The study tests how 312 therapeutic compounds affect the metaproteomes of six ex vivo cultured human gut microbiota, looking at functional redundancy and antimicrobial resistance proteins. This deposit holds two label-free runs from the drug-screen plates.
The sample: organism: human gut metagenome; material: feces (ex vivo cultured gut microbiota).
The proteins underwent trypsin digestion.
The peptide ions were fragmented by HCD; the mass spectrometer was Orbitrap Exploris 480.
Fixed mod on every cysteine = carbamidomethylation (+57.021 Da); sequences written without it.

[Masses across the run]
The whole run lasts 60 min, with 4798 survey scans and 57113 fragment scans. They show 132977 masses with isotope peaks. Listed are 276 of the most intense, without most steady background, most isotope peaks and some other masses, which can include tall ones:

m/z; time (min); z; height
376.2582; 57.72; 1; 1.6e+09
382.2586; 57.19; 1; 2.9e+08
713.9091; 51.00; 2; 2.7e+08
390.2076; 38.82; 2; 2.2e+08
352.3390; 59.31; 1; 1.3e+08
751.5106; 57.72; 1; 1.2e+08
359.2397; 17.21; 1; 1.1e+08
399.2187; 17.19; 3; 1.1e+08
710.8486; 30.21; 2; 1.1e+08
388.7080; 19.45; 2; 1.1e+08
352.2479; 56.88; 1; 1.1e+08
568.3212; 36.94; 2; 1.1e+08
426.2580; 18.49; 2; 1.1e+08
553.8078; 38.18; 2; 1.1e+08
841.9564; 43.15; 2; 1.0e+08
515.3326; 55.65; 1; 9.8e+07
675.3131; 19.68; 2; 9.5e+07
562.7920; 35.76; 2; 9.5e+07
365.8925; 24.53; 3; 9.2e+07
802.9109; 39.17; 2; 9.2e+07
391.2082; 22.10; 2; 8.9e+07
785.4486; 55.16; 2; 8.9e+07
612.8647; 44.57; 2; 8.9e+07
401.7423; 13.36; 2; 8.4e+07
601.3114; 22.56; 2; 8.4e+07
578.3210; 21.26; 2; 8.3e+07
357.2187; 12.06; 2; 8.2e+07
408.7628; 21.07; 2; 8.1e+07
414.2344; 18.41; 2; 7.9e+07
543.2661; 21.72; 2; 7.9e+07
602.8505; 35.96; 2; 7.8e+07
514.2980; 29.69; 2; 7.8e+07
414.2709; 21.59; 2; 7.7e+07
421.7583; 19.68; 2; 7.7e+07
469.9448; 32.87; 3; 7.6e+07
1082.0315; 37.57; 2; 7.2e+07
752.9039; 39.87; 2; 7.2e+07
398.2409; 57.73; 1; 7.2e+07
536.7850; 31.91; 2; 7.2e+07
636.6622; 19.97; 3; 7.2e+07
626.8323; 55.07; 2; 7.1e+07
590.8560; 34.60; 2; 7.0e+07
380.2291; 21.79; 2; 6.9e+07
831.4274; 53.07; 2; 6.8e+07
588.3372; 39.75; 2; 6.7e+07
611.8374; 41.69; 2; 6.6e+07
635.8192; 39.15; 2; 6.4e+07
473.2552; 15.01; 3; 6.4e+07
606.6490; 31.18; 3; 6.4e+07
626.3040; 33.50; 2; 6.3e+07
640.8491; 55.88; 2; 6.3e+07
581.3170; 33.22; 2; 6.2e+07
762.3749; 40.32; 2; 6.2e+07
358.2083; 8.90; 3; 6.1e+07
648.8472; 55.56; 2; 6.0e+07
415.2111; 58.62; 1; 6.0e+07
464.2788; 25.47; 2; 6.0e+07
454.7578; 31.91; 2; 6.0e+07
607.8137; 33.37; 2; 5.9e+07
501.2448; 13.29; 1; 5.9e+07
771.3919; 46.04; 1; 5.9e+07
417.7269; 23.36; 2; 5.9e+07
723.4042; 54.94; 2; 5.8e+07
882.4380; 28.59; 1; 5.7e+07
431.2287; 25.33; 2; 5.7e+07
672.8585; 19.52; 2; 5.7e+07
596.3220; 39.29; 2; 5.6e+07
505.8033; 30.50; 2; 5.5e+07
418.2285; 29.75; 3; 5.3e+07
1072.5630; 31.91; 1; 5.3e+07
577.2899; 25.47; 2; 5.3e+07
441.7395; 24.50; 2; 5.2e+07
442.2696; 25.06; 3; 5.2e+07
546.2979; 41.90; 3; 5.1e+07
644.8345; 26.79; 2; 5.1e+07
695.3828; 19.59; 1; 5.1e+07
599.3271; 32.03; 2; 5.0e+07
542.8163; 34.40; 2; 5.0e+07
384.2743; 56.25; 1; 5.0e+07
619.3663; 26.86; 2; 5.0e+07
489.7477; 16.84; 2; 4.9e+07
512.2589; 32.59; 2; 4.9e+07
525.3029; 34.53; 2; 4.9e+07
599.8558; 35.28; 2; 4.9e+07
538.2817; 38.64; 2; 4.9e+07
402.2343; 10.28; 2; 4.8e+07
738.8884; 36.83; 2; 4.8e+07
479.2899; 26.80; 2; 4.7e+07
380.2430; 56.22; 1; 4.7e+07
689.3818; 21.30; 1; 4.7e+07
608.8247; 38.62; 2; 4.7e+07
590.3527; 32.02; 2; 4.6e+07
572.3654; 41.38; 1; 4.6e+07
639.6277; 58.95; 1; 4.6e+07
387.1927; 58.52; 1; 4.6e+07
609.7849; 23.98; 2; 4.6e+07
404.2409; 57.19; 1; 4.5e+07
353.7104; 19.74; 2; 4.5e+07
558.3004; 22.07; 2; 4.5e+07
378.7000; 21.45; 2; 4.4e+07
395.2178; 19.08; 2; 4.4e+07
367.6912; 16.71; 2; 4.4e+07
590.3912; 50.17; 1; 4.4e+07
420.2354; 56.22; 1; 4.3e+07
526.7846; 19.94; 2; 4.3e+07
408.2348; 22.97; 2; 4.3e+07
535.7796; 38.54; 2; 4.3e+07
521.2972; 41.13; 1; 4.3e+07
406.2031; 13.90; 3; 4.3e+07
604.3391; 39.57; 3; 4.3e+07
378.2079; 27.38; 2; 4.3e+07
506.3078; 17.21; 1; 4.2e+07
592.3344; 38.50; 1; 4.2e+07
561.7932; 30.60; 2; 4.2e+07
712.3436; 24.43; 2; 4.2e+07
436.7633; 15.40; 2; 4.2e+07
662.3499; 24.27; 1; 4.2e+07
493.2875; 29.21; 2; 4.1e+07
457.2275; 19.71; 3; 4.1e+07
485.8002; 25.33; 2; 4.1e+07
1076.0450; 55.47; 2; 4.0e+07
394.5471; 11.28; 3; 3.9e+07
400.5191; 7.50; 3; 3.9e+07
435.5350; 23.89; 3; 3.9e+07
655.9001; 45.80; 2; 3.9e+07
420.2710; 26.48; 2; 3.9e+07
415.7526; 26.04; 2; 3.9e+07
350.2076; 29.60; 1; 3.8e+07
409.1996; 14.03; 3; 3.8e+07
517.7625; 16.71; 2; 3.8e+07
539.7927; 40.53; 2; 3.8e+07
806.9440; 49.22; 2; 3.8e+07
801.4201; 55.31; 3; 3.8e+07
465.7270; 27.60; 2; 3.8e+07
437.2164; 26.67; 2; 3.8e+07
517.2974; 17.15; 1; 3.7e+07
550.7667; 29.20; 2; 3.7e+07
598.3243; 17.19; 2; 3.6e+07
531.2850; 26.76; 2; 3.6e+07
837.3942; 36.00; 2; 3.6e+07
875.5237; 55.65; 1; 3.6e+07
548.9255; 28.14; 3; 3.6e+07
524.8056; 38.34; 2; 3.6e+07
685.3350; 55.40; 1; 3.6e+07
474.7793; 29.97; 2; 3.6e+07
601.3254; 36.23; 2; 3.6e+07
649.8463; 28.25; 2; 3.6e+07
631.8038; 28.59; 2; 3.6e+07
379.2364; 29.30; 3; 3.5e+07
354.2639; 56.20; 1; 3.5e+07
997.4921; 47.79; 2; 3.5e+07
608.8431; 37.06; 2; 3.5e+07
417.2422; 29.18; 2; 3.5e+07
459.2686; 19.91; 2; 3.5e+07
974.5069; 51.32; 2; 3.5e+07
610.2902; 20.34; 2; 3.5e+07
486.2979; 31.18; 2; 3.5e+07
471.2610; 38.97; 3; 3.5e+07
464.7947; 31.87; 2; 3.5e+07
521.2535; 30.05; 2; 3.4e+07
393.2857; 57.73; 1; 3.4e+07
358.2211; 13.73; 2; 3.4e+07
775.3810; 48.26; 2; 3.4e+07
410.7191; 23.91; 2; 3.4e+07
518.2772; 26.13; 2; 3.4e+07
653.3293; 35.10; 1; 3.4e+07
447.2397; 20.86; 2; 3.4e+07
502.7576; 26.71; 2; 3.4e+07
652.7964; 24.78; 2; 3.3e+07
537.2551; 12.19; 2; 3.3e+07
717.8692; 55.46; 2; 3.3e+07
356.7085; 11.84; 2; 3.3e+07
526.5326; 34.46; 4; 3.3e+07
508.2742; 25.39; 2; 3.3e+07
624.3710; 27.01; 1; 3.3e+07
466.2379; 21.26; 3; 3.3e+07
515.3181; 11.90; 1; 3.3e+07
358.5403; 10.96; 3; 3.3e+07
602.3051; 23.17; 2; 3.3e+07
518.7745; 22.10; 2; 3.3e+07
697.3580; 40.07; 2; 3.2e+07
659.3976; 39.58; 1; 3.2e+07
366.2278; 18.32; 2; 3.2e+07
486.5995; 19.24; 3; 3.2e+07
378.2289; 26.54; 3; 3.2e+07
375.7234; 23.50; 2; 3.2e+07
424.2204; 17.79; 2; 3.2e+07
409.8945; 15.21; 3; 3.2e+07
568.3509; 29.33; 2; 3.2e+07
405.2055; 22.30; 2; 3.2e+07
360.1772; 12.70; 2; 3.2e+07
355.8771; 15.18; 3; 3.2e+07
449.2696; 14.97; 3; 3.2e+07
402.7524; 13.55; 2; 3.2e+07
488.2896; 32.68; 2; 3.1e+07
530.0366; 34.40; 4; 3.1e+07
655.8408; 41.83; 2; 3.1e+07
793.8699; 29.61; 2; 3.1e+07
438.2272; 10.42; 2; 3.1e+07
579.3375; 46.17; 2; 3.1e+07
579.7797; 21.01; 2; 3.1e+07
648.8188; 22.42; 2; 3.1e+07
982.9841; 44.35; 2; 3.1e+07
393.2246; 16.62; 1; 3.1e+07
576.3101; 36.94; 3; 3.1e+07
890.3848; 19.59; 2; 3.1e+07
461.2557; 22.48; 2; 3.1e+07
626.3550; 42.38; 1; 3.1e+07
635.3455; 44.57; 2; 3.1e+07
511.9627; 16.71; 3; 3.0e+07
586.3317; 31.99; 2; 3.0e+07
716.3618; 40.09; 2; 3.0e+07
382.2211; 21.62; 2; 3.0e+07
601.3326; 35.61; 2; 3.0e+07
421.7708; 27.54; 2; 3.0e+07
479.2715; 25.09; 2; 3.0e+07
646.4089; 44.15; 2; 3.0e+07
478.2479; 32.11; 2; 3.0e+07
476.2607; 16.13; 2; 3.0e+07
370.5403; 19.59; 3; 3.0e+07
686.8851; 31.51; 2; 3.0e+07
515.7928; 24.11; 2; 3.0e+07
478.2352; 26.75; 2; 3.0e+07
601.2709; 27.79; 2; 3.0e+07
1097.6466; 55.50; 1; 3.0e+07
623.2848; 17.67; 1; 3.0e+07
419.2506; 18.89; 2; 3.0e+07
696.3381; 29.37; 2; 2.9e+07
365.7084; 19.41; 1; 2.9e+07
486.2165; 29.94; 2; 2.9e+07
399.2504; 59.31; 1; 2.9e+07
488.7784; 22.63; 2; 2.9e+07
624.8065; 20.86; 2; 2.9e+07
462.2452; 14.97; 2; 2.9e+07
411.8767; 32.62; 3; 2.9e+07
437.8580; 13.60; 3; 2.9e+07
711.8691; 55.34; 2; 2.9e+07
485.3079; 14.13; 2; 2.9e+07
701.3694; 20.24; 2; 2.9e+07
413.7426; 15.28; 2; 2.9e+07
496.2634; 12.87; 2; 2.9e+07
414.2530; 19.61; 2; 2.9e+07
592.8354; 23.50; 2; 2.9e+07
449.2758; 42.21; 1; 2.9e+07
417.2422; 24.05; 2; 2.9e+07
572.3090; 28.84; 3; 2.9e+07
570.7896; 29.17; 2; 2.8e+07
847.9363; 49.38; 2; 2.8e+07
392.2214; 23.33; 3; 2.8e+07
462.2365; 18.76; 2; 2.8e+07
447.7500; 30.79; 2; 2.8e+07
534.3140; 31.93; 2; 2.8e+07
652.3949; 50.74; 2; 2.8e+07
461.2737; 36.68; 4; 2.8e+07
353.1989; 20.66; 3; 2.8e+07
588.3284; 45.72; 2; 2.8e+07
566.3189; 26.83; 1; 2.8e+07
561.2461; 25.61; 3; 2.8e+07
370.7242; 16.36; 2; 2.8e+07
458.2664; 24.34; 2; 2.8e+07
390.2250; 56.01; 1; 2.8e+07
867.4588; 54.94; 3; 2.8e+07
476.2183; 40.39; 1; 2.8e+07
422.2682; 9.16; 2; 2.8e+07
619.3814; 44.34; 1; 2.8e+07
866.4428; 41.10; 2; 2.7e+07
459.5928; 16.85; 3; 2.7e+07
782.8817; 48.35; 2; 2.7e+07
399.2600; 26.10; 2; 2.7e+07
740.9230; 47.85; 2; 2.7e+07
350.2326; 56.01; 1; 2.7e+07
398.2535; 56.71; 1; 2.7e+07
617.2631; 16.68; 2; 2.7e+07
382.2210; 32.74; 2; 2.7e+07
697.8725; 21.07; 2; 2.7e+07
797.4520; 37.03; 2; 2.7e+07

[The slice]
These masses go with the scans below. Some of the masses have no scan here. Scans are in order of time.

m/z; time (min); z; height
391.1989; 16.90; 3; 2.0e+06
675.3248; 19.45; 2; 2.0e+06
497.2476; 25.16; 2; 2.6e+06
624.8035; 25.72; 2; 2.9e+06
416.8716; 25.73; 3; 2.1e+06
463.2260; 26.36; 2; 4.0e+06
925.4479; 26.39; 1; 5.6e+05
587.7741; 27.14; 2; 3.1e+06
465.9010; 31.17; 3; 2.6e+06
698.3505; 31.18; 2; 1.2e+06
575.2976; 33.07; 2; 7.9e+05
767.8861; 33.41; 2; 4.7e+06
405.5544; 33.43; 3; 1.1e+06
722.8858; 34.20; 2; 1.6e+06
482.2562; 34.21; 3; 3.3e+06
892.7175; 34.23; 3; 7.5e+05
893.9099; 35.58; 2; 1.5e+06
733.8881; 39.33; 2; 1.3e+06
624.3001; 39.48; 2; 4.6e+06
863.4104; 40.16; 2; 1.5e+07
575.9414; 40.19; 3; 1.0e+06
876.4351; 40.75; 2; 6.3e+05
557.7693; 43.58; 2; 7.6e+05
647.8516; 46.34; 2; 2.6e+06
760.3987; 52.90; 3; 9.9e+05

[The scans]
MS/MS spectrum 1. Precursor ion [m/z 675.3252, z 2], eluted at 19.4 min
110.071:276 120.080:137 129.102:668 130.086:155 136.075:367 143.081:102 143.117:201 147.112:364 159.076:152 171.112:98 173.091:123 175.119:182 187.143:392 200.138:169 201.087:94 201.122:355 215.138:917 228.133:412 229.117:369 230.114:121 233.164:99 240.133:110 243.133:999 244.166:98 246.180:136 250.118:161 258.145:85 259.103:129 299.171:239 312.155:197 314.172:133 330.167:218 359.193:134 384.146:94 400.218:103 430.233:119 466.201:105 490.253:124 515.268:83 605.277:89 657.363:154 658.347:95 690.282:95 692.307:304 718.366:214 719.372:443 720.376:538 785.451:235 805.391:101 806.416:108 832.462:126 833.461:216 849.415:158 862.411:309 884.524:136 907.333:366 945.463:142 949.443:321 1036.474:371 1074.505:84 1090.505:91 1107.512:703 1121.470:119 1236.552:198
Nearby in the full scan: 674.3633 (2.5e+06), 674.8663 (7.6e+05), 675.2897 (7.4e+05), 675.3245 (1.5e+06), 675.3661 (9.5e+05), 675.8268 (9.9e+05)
Ion assignments:
y1 +K	147.112
y2 +V	246.180
y4 +DE	490.253
y5 +D	605.277
y6 +S	692.307
y7 +L	805.391
y8 +G	862.411
y9 +S	949.443
y10 +S	1036.474
y11 +A	1107.512
y12 +E	1236.552
b2 +IE	243.133
b3 +A	314.172
y1-H2O	129.102
y1-NH3	130.086
a2	215.138
internal-SGL-H2O	240.133
internal-SGL	258.145
Ranked matches: {"IEASSGLSDDEVK": "high"}

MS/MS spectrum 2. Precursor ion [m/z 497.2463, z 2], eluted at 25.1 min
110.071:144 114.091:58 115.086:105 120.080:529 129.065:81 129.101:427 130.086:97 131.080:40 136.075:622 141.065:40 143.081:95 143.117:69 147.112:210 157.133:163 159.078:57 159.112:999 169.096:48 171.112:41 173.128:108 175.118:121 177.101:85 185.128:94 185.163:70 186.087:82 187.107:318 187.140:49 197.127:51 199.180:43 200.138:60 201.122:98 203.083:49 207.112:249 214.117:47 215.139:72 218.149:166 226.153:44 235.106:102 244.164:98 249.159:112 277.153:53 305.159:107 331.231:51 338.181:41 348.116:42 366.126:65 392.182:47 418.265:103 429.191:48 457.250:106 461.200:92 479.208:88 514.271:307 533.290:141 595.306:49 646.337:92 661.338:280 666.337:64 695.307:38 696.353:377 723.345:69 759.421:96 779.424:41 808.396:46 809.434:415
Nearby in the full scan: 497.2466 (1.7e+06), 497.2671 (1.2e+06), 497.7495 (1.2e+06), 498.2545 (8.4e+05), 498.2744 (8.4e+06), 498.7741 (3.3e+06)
Ion assignments:
y1 +R	175.118
y4 +PQG	457.250
y5 +G	514.271
y6 +F	661.338
b2 +AG	129.065
b3 +G	186.087
imm. F	120.080
Ranked matches: {"AGGFFGPQGR": "fairly high"}

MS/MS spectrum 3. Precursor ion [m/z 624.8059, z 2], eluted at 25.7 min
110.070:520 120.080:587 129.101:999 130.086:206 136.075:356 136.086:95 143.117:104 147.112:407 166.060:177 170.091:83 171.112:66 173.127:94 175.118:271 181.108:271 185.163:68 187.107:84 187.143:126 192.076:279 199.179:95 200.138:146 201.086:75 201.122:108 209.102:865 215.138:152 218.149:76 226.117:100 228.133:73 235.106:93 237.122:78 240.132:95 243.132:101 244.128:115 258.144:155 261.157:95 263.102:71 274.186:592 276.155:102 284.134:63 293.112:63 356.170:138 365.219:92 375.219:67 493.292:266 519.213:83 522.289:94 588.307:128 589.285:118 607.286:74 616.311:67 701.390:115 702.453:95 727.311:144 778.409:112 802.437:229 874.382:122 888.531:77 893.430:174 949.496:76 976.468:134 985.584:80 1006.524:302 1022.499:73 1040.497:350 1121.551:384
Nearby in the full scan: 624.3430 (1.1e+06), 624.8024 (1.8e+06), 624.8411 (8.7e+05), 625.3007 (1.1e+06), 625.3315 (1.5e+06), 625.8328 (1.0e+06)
Ion assignments:
y1 +K	147.112
y2 +E	276.155
y3 +V	375.219
y4 +F	522.289
y7 +AGQ	778.409
y8 +D	893.430
y9 +F	1040.497
y10^2 +H	589.285
b2 +AH	209.102
b3 +F	356.170
b7	727.311
b8 +F	874.382
y1-H2O	129.101
y1-NH3	130.086
y2-H2O	258.144
y9-H2O	1022.499
a2	181.108
imm. H	110.070
imm. F	120.080
Ranked matches: {"AHFDAGQFVEK": "high"}

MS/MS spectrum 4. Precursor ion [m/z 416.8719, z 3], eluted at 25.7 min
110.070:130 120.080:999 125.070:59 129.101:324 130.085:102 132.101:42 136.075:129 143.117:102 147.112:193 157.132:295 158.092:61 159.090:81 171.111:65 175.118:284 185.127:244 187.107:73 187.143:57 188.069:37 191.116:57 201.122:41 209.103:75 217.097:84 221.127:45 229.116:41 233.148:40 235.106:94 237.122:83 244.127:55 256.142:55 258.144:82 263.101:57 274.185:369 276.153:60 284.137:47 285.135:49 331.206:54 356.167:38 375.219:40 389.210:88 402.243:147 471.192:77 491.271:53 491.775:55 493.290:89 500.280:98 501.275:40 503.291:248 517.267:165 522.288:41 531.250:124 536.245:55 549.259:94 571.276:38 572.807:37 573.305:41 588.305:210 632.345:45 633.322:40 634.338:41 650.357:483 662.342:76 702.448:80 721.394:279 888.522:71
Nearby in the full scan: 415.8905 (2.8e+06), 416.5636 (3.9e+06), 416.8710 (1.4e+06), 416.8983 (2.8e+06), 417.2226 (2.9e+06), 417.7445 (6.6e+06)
Same neutral mass as scan 3, in a different charge state and at about the same time. Recurring here: scan 3's b2, b3, y1, y2, y3 and y4.
Ion assignments:
y1 +K	147.112
y2 +E	276.153
y3 +V	375.219
y4 +F	522.288
y5 +Q	650.357
b2 +AH	209.103
b3 +F	356.167
b4 +D	471.192
y1-H2O	129.101
y1-NH3	130.085
y2-H2O	258.144
y5-H2O	632.345
y5-NH3	633.322
imm. H	110.070
imm. F	120.080
Ranked matches: {"AHFDAGQFVEK": "high"}
Likely interfering peptide: KDGFTLAQDVR (3+, m/z 417.22): y1 175.118, b2 244.127, y2 274.185, y3 389.210, y4 517.267, b5 549.259, y5 588.305, b6 662.342

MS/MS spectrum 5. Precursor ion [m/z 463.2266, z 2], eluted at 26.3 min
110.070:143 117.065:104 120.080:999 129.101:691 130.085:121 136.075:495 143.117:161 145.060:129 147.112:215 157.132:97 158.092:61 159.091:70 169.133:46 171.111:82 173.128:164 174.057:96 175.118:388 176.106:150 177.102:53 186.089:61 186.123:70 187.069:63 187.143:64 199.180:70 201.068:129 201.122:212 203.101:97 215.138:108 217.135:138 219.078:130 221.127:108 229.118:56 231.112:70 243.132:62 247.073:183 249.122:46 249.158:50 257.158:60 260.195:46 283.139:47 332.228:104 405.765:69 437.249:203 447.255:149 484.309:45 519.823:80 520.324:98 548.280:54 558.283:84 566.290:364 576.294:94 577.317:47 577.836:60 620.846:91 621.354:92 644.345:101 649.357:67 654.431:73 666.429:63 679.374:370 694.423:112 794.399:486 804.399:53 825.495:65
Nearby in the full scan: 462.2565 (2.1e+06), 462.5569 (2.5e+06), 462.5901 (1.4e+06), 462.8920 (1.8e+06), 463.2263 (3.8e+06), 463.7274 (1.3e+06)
Ion assignments:
y1 +R	175.118
y3 +YV	437.249
y4 +E	566.290
y5 +I	679.374
y6 +D	794.399
b2 +MD	247.073
y1-NH3	158.092
y2-NH3	257.158
y4-H2O	548.280
a2	219.078
imm. Y	136.075
Ranked matches: {"MDIEYVR": "high"}

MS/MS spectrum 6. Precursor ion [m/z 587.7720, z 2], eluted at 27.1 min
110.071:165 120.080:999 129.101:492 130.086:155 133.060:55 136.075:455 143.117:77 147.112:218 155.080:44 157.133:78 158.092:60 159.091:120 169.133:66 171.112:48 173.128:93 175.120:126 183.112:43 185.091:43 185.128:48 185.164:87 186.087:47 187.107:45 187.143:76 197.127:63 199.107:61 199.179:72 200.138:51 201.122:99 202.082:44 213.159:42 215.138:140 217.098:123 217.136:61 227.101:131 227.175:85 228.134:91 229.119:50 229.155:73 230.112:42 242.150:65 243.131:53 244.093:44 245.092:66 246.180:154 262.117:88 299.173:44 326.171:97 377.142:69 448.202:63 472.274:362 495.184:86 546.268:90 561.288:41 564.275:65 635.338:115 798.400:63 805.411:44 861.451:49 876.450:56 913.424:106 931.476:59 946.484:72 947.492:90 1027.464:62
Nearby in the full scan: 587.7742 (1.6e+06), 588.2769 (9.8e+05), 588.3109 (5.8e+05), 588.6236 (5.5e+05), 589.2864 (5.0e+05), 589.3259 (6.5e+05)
Ion assignments:
y1 +K	147.112
y2 +V	246.180
y4 +PE	472.274
y5 +Y	635.338
y6 +Y	798.400
y7 +D	913.424
y8 +N	1027.464
b2 +FN	262.117
b3 +D	377.142
y1-H2O	129.101
y1-NH3	130.086
y2-NH3	229.155
b2-NH3	245.092
internal-PE-CO	199.107
internal-EV-CO	201.122
internal-PE	227.101
internal-EV	229.119
internal-PEV	326.171
imm. F	120.080
imm. Y	136.075
Ranked matches: {"FNDYYPEVK": "high"}

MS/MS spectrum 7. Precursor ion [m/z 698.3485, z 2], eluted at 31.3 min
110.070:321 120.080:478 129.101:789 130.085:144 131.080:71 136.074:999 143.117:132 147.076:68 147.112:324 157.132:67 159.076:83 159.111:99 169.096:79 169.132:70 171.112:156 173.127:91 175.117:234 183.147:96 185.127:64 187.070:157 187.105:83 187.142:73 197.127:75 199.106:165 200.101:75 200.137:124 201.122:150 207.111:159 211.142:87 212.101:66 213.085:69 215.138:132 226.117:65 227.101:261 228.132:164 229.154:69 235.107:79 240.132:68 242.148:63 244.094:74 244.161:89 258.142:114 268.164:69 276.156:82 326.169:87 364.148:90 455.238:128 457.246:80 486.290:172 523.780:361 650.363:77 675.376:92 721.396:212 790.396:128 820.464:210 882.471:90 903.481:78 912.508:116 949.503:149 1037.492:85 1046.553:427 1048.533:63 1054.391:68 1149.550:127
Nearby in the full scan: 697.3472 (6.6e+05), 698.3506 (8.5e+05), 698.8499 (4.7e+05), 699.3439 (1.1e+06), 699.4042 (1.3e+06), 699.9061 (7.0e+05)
Ion assignments:
y1 +R	175.117
y5	650.363
y6 +A	721.396
y7 +V	820.464
y8 +E	949.503
y9 +P	1046.553
y9^2	523.780
b2 +EG	187.070
a2	159.076
internal-PEV	326.169
imm. F	120.080
imm. Y	136.074
Ranked matches: {"EGYPEVAEAFKR": "high"}
Likely interfering peptide: FTDMIDGQTITR (2+, m/z 699.34): b3 364.148, y6 675.376, y7 790.396, y8 903.481, y10 1149.550

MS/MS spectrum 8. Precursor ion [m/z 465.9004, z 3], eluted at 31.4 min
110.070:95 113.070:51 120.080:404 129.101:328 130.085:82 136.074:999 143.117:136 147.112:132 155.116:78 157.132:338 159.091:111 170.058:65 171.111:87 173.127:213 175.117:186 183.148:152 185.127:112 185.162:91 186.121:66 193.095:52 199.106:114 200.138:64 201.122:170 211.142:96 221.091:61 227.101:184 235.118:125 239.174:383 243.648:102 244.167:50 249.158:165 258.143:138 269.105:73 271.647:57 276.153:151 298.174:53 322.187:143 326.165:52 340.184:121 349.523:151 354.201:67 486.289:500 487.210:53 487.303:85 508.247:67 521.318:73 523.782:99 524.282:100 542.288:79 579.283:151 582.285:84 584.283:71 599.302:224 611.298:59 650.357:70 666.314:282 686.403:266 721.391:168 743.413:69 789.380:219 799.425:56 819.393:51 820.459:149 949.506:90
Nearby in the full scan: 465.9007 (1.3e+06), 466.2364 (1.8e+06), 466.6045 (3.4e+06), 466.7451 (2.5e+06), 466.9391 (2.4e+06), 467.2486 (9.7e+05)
Same neutral mass as scan 7, in a different charge state and at about the same time. Shared peaks include scan 7's y1, y5, y6, y7, y8 and y9^2.
Ion assignments:
y1 +R	175.117
y4 +AFK	521.318
y5 +E	650.357
y6 +A	721.391
y7 +V	820.459
y8 +E	949.506
y9^2 +P	523.782
y9^3	349.523
b11^2	611.298
imm. F	120.080
imm. Y	136.074
y9^2 13C	524.282
Ranked matches: {"EGYPEVAEAFKR": "high"}
Likely interfering peptide: KAINDGISLPIEK (3+, m/z 466.60): y1 147.112, b2 200.138, y2 276.153, y4 486.289, b5 542.288, y6 686.403, b8 799.425

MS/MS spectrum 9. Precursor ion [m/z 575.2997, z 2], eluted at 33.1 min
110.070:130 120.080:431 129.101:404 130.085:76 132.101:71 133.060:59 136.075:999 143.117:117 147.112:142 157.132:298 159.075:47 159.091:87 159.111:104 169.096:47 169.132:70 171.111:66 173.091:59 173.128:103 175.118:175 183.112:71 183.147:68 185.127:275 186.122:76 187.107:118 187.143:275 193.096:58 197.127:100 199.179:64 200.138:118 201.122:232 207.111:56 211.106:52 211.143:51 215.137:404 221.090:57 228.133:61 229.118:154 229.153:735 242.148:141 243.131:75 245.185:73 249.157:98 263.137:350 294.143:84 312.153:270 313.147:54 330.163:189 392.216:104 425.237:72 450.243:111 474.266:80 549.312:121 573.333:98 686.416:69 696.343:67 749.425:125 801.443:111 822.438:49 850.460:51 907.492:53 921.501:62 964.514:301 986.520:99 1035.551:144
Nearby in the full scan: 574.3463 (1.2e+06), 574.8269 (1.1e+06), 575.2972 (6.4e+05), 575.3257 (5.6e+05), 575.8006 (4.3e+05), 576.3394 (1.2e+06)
Ion assignments:
y1 +R	175.118
y4 +DLA	474.266
y5 +V	573.333
y6 +L	686.416
y7 +D	801.443
y9 +GQ	986.520
b2 +YG	221.090
y7-H2O^2	392.216
a2	193.096
imm. Y	136.075
Ranked matches: {"YGQDLVDLAR": "high"}

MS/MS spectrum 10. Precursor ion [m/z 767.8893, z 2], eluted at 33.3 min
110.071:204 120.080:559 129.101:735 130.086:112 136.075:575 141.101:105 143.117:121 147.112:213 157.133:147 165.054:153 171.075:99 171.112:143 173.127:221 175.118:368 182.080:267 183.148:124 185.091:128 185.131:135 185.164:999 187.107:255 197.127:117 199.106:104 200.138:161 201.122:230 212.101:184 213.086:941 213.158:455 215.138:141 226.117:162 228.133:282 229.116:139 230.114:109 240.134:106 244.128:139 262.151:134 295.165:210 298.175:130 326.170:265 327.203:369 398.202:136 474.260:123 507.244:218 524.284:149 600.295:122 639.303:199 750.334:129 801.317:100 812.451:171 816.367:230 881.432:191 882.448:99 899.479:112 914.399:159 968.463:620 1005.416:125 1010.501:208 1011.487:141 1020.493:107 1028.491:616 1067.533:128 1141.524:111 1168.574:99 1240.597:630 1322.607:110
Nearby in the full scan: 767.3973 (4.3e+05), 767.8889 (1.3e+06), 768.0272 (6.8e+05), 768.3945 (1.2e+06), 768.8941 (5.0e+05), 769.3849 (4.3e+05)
Ion assignments:
y1 +Y	182.080
y2 +I	295.165
y4 +PD	507.244
y11	1322.607
b2 +VI	213.158
b3 +N	327.203
b7	812.451
b8 +S	899.479
b11 +EPD	1240.597
b8-NH3	882.448
b9-H2O	1010.501
b9-NH3	1011.487
a2	185.164
internal-PDI	326.170
imm. Y	136.075
Ranked matches: {"VINLDKESEPDIY": "high"}

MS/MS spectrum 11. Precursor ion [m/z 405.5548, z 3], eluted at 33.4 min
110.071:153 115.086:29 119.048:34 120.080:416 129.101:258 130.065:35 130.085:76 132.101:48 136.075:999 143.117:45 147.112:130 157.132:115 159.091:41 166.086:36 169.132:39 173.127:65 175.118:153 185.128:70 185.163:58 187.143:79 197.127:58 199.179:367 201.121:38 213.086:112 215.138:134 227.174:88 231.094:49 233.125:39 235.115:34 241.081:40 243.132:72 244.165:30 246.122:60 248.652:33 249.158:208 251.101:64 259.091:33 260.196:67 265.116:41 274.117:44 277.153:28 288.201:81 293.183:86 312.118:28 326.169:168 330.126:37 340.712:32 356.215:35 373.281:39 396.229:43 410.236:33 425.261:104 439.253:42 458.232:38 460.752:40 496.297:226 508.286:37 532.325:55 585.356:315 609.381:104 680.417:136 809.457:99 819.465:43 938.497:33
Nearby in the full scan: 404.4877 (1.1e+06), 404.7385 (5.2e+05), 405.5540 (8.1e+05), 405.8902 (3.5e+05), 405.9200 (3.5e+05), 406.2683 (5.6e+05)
Ion assignments:
y1 +R	175.118
y2 +I	288.201
y3 +H	425.261
y4 +A	496.297
y4^2	248.652
y5 +L	609.381
y6 +A	680.417
y6^2	340.712
y7 +E	809.457
y8 +E	938.497
b2 +YL	277.153
y7-H2O^2	396.229
y8-H2O^2	460.752
a2	249.158
internal-EEA-H2O	312.118
internal-EEA	330.126
imm. H	110.071
imm. Y	136.075
Ranked matches: {"YLEEALAHIR": "high"}

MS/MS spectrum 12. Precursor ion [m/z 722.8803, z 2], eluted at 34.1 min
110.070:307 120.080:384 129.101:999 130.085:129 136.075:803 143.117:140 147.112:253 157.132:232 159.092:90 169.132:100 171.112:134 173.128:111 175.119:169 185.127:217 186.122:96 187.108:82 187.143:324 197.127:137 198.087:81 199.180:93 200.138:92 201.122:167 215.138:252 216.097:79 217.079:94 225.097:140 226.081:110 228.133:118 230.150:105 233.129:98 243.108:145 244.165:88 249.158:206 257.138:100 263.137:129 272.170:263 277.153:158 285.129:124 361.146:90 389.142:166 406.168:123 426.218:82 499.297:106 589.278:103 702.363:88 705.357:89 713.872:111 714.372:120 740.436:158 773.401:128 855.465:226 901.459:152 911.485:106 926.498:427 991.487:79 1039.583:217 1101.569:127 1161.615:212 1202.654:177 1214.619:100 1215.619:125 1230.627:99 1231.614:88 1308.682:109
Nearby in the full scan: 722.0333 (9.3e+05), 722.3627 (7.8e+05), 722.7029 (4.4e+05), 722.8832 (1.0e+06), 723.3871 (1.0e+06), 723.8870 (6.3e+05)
Ion assignments:
y1 +R	175.119
y4 +GHG	426.218
y5 +Y	589.278
y6 +L	702.363
y7 +A	773.401
y8 +Q	901.459
y10 +SL	1101.569
b2 +TL	215.138
b2-H2O	197.127
a2	187.143
p-H2O^2	713.872
imm. H	110.070
imm. Y	136.075
p-H2O^2 13C	714.372
Ranked matches: {"TLESLQALYGHGR": "high"}

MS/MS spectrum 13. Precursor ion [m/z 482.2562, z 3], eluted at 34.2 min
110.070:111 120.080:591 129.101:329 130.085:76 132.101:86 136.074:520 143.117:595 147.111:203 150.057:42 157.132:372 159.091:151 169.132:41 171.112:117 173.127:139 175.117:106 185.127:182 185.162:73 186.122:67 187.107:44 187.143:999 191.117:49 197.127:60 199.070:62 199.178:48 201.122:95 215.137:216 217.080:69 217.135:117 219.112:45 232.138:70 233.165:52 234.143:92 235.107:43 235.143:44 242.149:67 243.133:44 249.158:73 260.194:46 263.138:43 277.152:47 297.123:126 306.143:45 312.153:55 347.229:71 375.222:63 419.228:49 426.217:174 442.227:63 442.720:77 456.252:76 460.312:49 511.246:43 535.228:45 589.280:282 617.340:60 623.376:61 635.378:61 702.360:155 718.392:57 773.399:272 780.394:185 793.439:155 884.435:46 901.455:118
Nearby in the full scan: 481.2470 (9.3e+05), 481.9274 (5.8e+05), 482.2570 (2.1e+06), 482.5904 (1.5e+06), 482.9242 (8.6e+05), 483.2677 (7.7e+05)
The same neutral mass as scan 12, in a different charge state and at about the same time. Shared peaks include scan 12's b2, y1, y4, y5, y6, y7 and y8.
Ion assignments:
y1 +R	175.117
y2 +G	232.138
y4 +GH	426.217
y5 +Y	589.280
y6 +L	702.360
y7 +A	773.399
y8 +Q	901.455
b2 +TL	215.137
y8-NH3	884.435
y8-NH3^2	442.720
b2-H2O	197.127
a2	187.143
imm. H	110.070
imm. Y	136.074
Ranked matches: {"TLESLQALYGHGR": "high"}

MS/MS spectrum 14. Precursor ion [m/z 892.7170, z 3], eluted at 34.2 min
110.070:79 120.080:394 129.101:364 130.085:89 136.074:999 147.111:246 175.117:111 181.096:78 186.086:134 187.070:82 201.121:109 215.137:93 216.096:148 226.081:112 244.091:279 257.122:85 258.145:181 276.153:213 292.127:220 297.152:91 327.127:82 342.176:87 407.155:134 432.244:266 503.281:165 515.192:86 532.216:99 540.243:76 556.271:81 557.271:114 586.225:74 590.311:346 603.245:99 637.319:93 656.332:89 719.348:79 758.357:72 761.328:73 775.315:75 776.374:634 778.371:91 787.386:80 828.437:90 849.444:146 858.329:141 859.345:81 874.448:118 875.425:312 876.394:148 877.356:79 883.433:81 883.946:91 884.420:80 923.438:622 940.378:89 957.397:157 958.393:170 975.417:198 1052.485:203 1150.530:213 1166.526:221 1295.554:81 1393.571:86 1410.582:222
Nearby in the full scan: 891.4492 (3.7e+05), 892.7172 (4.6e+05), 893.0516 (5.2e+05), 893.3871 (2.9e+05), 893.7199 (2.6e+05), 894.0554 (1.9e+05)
Ion assignments:
y1 +K	147.111
y2 +E	276.153
y4 +GV	432.244
y5 +A	503.281
y6 +S	590.311
y7 +E	719.348
y8 +G	776.374
y9 +F	923.438
y10 +E	1052.485
y11 +N	1166.526
y12 +E	1295.554
y13 +D	1410.582
b6	532.216
b7 +A	603.245
b11	975.417
y1-H2O	129.101
y1-NH3	130.085
y2-H2O	258.145
y8-H2O	758.357
y13-NH3	1393.571
y14-NH3^2	761.328
b6-NH3	515.192
b7-NH3	586.225
b10-H2O	858.329
b11-H2O	957.397
b11-NH3	958.393
internal-NA	186.086
internal-GE	187.070
internal-TV	201.121
internal-TGG	216.096
internal-QD	244.091
internal-YQ	292.127
internal-YQD	407.155
imm. F	120.080
imm. Y	136.074
Ranked matches: {"ATGGMNAGDTVYQDENEFGESAGVEK": "high"}

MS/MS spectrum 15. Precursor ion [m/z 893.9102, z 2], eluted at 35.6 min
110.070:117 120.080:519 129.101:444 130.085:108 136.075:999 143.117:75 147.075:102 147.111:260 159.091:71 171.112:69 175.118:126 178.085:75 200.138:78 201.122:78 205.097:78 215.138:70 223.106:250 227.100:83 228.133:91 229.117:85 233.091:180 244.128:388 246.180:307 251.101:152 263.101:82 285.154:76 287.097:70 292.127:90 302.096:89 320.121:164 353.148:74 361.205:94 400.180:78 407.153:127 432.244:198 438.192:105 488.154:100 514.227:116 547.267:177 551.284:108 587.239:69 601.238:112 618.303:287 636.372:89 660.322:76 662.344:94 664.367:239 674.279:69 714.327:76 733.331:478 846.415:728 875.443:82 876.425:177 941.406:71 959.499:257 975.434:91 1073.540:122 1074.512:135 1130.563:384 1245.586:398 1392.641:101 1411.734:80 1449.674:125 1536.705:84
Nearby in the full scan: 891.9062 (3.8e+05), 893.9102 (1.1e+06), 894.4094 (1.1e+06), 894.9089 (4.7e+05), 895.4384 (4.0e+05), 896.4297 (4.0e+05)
Ion assignments:
y1 +K	147.111
y2 +V	246.180
y3 +D	361.205
y4 +A	432.244
y5 +D	547.267
y6 +A	618.303
y7 +D	733.331
y8 +I	846.415
y9 +I	959.499
y10 +N	1073.540
y11 +G	1130.563
y12 +D	1245.586
y13 +F	1392.641
y14 +G	1449.674
y15 +S	1536.705
b2 +YS	251.101
y1-H2O	129.101
y1-NH3	130.085
b2-H2O	233.091
b3-H2O	320.121
a2	223.106
internal-NI-CO	200.138
internal-ID-CO	201.122
internal-GF	205.097
internal-NI	228.133
internal-ID	229.117
internal-FD	263.101
internal-GNI	285.154
internal-DGN	287.097
internal-SGF	292.127
internal-DAD	302.096
internal-DGNI	400.180
internal-SGFD	407.153
imm. F	120.080
imm. Y	136.075
Ranked matches: {"YSSGFDGNIIDADADVK": "high"}

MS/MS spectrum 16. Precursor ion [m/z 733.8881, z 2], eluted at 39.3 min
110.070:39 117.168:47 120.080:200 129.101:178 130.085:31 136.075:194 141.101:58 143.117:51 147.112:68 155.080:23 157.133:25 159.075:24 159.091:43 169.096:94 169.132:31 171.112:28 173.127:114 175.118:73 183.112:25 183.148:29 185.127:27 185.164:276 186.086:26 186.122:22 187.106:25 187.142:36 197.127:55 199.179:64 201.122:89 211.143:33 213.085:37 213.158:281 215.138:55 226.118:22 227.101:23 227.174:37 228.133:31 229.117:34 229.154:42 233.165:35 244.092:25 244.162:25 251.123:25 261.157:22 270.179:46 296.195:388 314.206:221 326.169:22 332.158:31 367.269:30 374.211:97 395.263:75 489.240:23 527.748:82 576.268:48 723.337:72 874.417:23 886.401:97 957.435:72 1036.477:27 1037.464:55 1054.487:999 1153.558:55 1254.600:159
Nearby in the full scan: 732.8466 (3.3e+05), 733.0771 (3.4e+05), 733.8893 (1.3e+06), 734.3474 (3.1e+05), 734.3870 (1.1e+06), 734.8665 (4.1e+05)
Ion assignments:
y1 +R	175.118
y3 +AQ	374.211
y4 +D	489.240
y5 +S	576.268
y6 +F	723.337
y7 +Y	886.401
y8 +A	957.435
y9 +P	1054.487
y9^2	527.748
y10 +V	1153.558
y11 +T	1254.600
b2 +VI	213.158
b3 +T	314.206
y9-H2O	1036.477
y9-NH3	1037.464
b3-H2O	296.195
b4-H2O	395.263
a2	185.164
internal-PA-CO	141.101
internal-PA	169.096
internal-VP-CO	169.132
internal-TV-CO	173.127
internal-TV-H2O	183.112
internal-IT-CO	187.142
internal-VP	197.127
internal-TV	201.122
internal-IT	215.138
internal-PAY	332.158
imm. F	120.080
imm. Y	136.075
Ranked matches: {"VITVPAYFSDAQR": "high"}

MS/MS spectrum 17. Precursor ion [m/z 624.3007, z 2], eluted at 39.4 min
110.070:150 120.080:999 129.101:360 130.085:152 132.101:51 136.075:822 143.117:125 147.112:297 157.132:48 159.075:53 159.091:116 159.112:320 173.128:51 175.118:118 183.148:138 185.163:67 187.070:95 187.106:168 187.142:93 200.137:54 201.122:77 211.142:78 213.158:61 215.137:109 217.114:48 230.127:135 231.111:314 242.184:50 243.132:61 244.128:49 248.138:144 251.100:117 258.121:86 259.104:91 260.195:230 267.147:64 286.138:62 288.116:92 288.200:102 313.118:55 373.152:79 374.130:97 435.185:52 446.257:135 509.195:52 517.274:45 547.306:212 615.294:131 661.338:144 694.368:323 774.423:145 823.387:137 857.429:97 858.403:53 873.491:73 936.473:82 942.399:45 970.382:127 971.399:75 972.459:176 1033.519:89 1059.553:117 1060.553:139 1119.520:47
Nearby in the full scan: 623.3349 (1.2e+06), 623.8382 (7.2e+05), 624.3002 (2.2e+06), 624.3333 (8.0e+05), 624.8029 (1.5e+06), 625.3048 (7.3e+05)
Ion assignments:
y1 +K	147.112
y2 +L	260.195
y4 +GE	446.257
y5 +T	547.306
y6 +F	694.368
y7 +Y	857.429
y8 +D	972.459
y9 +F	1119.520
y1-H2O	129.101
y1-NH3	130.085
y2-H2O	242.184
b2-H2O	258.121
b2-NH3	259.104
b3-H2O	373.152
b3-NH3	374.130
b8-H2O	970.382
a2	248.138
p-H2O^2	615.294
internal-TG	159.075
internal-GE	187.070
internal-EL-CO	215.137
internal-EL	243.132
internal-TGE	288.116
internal-FTGE	435.185
imm. F	120.080
imm. Y	136.075
Ranked matches: {"QFDYFTGELK": "high"}

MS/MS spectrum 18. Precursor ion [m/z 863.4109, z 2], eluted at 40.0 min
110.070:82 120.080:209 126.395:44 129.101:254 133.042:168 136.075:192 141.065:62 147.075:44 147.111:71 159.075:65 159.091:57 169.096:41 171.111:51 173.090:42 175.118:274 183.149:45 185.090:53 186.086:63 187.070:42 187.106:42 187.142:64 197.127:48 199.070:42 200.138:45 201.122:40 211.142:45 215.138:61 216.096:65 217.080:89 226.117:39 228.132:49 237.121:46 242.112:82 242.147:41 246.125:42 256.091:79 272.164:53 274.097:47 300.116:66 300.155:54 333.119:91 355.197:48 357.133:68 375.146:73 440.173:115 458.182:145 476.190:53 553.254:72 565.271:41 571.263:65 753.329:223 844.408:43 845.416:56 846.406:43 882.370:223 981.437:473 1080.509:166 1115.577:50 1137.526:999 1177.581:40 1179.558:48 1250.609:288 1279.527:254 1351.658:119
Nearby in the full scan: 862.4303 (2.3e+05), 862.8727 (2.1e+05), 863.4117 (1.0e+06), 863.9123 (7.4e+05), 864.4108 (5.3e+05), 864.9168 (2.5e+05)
Ion assignments:
y1 +R	175.118
y4 +QFD	565.271
y6 +GM	753.329
y7 +E	882.370
y8 +V	981.437
y9 +V	1080.509
y10 +G	1137.526
y11 +I	1250.609
y12 +T	1351.658
b2 +GT	159.075
b4 +DT	375.146
b5 +T	476.190
b2-H2O	141.065
b3-H2O	256.091
b4-H2O	357.133
b5-H2O	458.182
b6-H2O	571.263
internal-IG	171.111
internal-EG	187.070
internal-TI-CO	187.142
internal-TI-H2O	197.127
internal-TD-H2O	199.070
internal-TI	215.138
internal-TD	217.080
imm. F	120.080
Ranked matches: {"GTDTTIGVVEGMQFDR": "high"}

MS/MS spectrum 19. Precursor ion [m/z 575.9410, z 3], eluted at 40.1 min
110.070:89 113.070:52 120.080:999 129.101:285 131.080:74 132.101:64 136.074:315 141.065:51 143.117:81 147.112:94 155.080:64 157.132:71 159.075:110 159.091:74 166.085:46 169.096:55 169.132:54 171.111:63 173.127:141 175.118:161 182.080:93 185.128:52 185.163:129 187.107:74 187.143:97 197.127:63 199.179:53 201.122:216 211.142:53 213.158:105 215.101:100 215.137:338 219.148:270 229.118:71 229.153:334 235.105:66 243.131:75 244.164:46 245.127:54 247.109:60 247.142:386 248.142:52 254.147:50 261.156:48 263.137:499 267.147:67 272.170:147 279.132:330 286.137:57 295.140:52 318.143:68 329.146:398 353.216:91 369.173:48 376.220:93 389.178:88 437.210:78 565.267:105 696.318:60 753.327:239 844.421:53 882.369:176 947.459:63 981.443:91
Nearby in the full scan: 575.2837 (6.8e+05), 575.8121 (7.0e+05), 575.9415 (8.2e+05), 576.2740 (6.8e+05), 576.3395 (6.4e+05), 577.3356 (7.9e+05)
Same neutral mass as scan 18, in a different charge state and at about the same time. Shared peaks include scan 18's b2, y1, y4, y6, y7 and y8.
Ion assignments:
y1 +R	175.118
y3 +FD	437.210
y4 +Q	565.267
y6 +GM	753.327
y7 +E	882.369
y8 +V	981.443
b2 +GT	159.075
b2-H2O	141.065
a2	131.080
internal-VEG	286.137
imm. F	120.080
Ranked matches: {"GTDTTIGVVEGMQFDR": "high"}

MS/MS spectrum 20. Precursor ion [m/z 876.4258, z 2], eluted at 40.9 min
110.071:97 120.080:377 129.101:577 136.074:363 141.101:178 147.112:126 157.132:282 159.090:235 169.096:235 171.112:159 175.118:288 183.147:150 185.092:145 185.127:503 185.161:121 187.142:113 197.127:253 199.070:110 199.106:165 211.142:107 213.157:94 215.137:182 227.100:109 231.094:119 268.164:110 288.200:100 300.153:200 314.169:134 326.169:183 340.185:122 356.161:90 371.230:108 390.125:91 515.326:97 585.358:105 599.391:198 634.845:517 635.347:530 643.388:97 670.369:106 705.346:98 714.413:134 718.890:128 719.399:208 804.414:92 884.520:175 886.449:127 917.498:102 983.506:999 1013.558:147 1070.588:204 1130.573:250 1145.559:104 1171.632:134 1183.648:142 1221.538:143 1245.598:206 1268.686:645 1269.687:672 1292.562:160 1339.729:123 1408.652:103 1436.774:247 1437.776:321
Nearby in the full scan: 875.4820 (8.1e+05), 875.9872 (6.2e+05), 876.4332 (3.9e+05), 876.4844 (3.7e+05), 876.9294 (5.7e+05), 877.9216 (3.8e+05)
Ion assignments:
y1 +R	175.118
y2 +I	288.200
y6	714.413
y8 +GD	886.449
y9 +P	983.506
y10 +F	1130.573
y11 +D	1245.598
y12 +Y	1408.652
b2 +LT	215.137
b2-H2O	197.127
b3-H2O	326.169
a2	187.142
imm. F	120.080
imm. Y	136.074
Ranked matches: {"LTEYDFPGDDTPIIR": "high"}

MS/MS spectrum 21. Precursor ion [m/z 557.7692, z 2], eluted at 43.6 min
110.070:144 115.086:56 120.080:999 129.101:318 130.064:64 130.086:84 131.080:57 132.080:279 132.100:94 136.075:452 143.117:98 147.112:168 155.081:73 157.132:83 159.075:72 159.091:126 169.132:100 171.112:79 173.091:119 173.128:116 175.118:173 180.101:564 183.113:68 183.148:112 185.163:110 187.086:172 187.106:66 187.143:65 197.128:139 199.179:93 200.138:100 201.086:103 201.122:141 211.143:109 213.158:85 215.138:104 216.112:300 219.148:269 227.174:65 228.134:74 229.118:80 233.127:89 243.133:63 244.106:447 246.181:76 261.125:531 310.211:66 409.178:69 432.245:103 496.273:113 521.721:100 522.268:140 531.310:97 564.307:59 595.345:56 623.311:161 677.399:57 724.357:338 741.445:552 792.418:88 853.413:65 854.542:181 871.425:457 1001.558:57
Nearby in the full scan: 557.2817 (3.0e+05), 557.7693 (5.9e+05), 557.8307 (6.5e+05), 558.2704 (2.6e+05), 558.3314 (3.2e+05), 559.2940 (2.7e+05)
Ion assignments:
y1 +R	175.118
y4 +EFA	522.268
y5 +T	623.311
y6 +T	724.357
y7 +F	871.425
b2 +GW	244.106
y7-H2O	853.413
a2	216.112
imm. F	120.080
imm. W	159.091
Ranked matches: {"GWFTTEFAR": "high"}

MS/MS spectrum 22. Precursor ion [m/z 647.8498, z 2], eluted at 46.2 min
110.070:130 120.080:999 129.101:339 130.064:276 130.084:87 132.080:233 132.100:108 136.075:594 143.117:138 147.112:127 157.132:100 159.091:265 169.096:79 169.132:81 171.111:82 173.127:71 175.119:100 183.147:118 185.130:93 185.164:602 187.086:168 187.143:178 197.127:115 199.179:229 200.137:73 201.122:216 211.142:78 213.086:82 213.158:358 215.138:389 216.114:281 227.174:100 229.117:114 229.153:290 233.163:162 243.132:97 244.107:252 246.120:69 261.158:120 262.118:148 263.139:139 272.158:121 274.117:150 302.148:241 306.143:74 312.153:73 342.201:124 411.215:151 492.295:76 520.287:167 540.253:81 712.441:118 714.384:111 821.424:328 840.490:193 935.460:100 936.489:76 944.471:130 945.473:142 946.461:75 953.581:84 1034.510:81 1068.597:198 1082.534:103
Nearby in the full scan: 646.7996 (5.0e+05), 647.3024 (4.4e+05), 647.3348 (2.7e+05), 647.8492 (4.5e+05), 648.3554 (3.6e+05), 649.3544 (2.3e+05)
Ion assignments:
y2 +PW	302.148
y4 +TH	540.253
y7 +PAI	821.424
y7^2	411.215
y8 +N	935.460
y9 +F	1082.534
b2 +VI	213.158
y1-H2O	187.086
a2	185.164
internal-PAITH	520.287
imm. H	110.070
imm. F	120.080
imm. W	159.091
Ranked matches: {"VIFNPAITHPW": "high"}

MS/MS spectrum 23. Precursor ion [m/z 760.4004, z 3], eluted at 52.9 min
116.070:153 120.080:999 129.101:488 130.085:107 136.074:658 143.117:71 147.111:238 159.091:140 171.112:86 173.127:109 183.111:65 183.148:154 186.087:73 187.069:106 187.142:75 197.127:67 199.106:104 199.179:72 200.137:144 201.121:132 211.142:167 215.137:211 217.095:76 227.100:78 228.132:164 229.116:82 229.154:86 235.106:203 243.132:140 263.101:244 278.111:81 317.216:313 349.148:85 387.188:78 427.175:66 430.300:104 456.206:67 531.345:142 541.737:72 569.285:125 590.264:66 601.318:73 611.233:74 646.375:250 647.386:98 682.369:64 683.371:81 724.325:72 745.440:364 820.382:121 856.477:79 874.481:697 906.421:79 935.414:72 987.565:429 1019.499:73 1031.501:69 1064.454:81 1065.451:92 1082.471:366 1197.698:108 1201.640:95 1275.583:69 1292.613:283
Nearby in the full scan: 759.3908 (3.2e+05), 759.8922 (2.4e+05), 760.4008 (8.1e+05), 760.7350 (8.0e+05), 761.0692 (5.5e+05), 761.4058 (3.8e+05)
Ion assignments:
y1 +K	147.111
y3 +GL	317.216
y4 +I	430.300
y5 +T	531.345
y6 +D	646.375
y7 +V	745.440
y8 +E	874.481
y9 +I	987.565
y11 +PL	1197.698
b2 +FD	263.101
b6	724.325
b9 +KDD	1082.471
b9^2	541.737
b10^2 +P	590.264
b11 +L	1292.613
y1-H2O	129.101
y1-NH3	130.085
y8-H2O	856.477
b9-H2O	1064.454
b9-NH3	1065.451
b11-NH3	1275.583
a2	235.106
internal-IG-CO	143.117
internal-IG	171.112
internal-PL-CO	183.148
internal-NA	186.087
internal-TI-CO	187.142
internal-TI-H2O	197.127
internal-EV-CO	201.121
internal-PL	211.142
internal-TI	215.137
internal-EV	229.116
internal-IE	243.132
internal-YN	278.111
internal-YNA	349.148
internal-DTIG	387.188
internal-KDDP	456.206
imm. F	120.080
imm. Y	136.074
Ranked matches: {"FDYNALKDDPLIEVDTIGLK": "high"}

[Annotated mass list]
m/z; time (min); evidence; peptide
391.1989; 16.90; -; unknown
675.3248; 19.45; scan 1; IEASSGLSDDEVK
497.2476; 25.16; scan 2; AGGFFGPQGR
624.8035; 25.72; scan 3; AHFDAGQFVEK
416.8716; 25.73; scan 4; AHFDAGQFVEK
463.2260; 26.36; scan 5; MDIEYVR
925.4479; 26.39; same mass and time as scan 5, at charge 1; MDIEYVR
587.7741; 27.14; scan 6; FNDYYPEVK
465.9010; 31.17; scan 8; EGYPEVAEAFKR
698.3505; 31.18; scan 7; EGYPEVAEAFKR
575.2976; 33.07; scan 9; YGQDLVDLAR
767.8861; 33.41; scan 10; VINLDKESEPDIY
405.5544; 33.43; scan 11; YLEEALAHIR
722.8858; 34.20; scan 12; TLESLQALYGHGR
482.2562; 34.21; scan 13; TLESLQALYGHGR
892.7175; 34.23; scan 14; ATGGMNAGDTVYQDENEFGESAGVEK
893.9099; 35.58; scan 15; YSSGFDGNIIDADADVK
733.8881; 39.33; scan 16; VITVPAYFSDAQR
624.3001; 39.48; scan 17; QFDYFTGELK
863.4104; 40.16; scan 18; GTDTTIGVVEGMQFDR
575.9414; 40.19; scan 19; GTDTTIGVVEGMQFDR
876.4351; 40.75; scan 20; LTEYDFPGDDTPIIR
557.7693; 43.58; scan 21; GWFTTEFAR
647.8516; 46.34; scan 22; VIFNPAITHPW
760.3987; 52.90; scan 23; FDYNALKDDPLIEVDTIGLK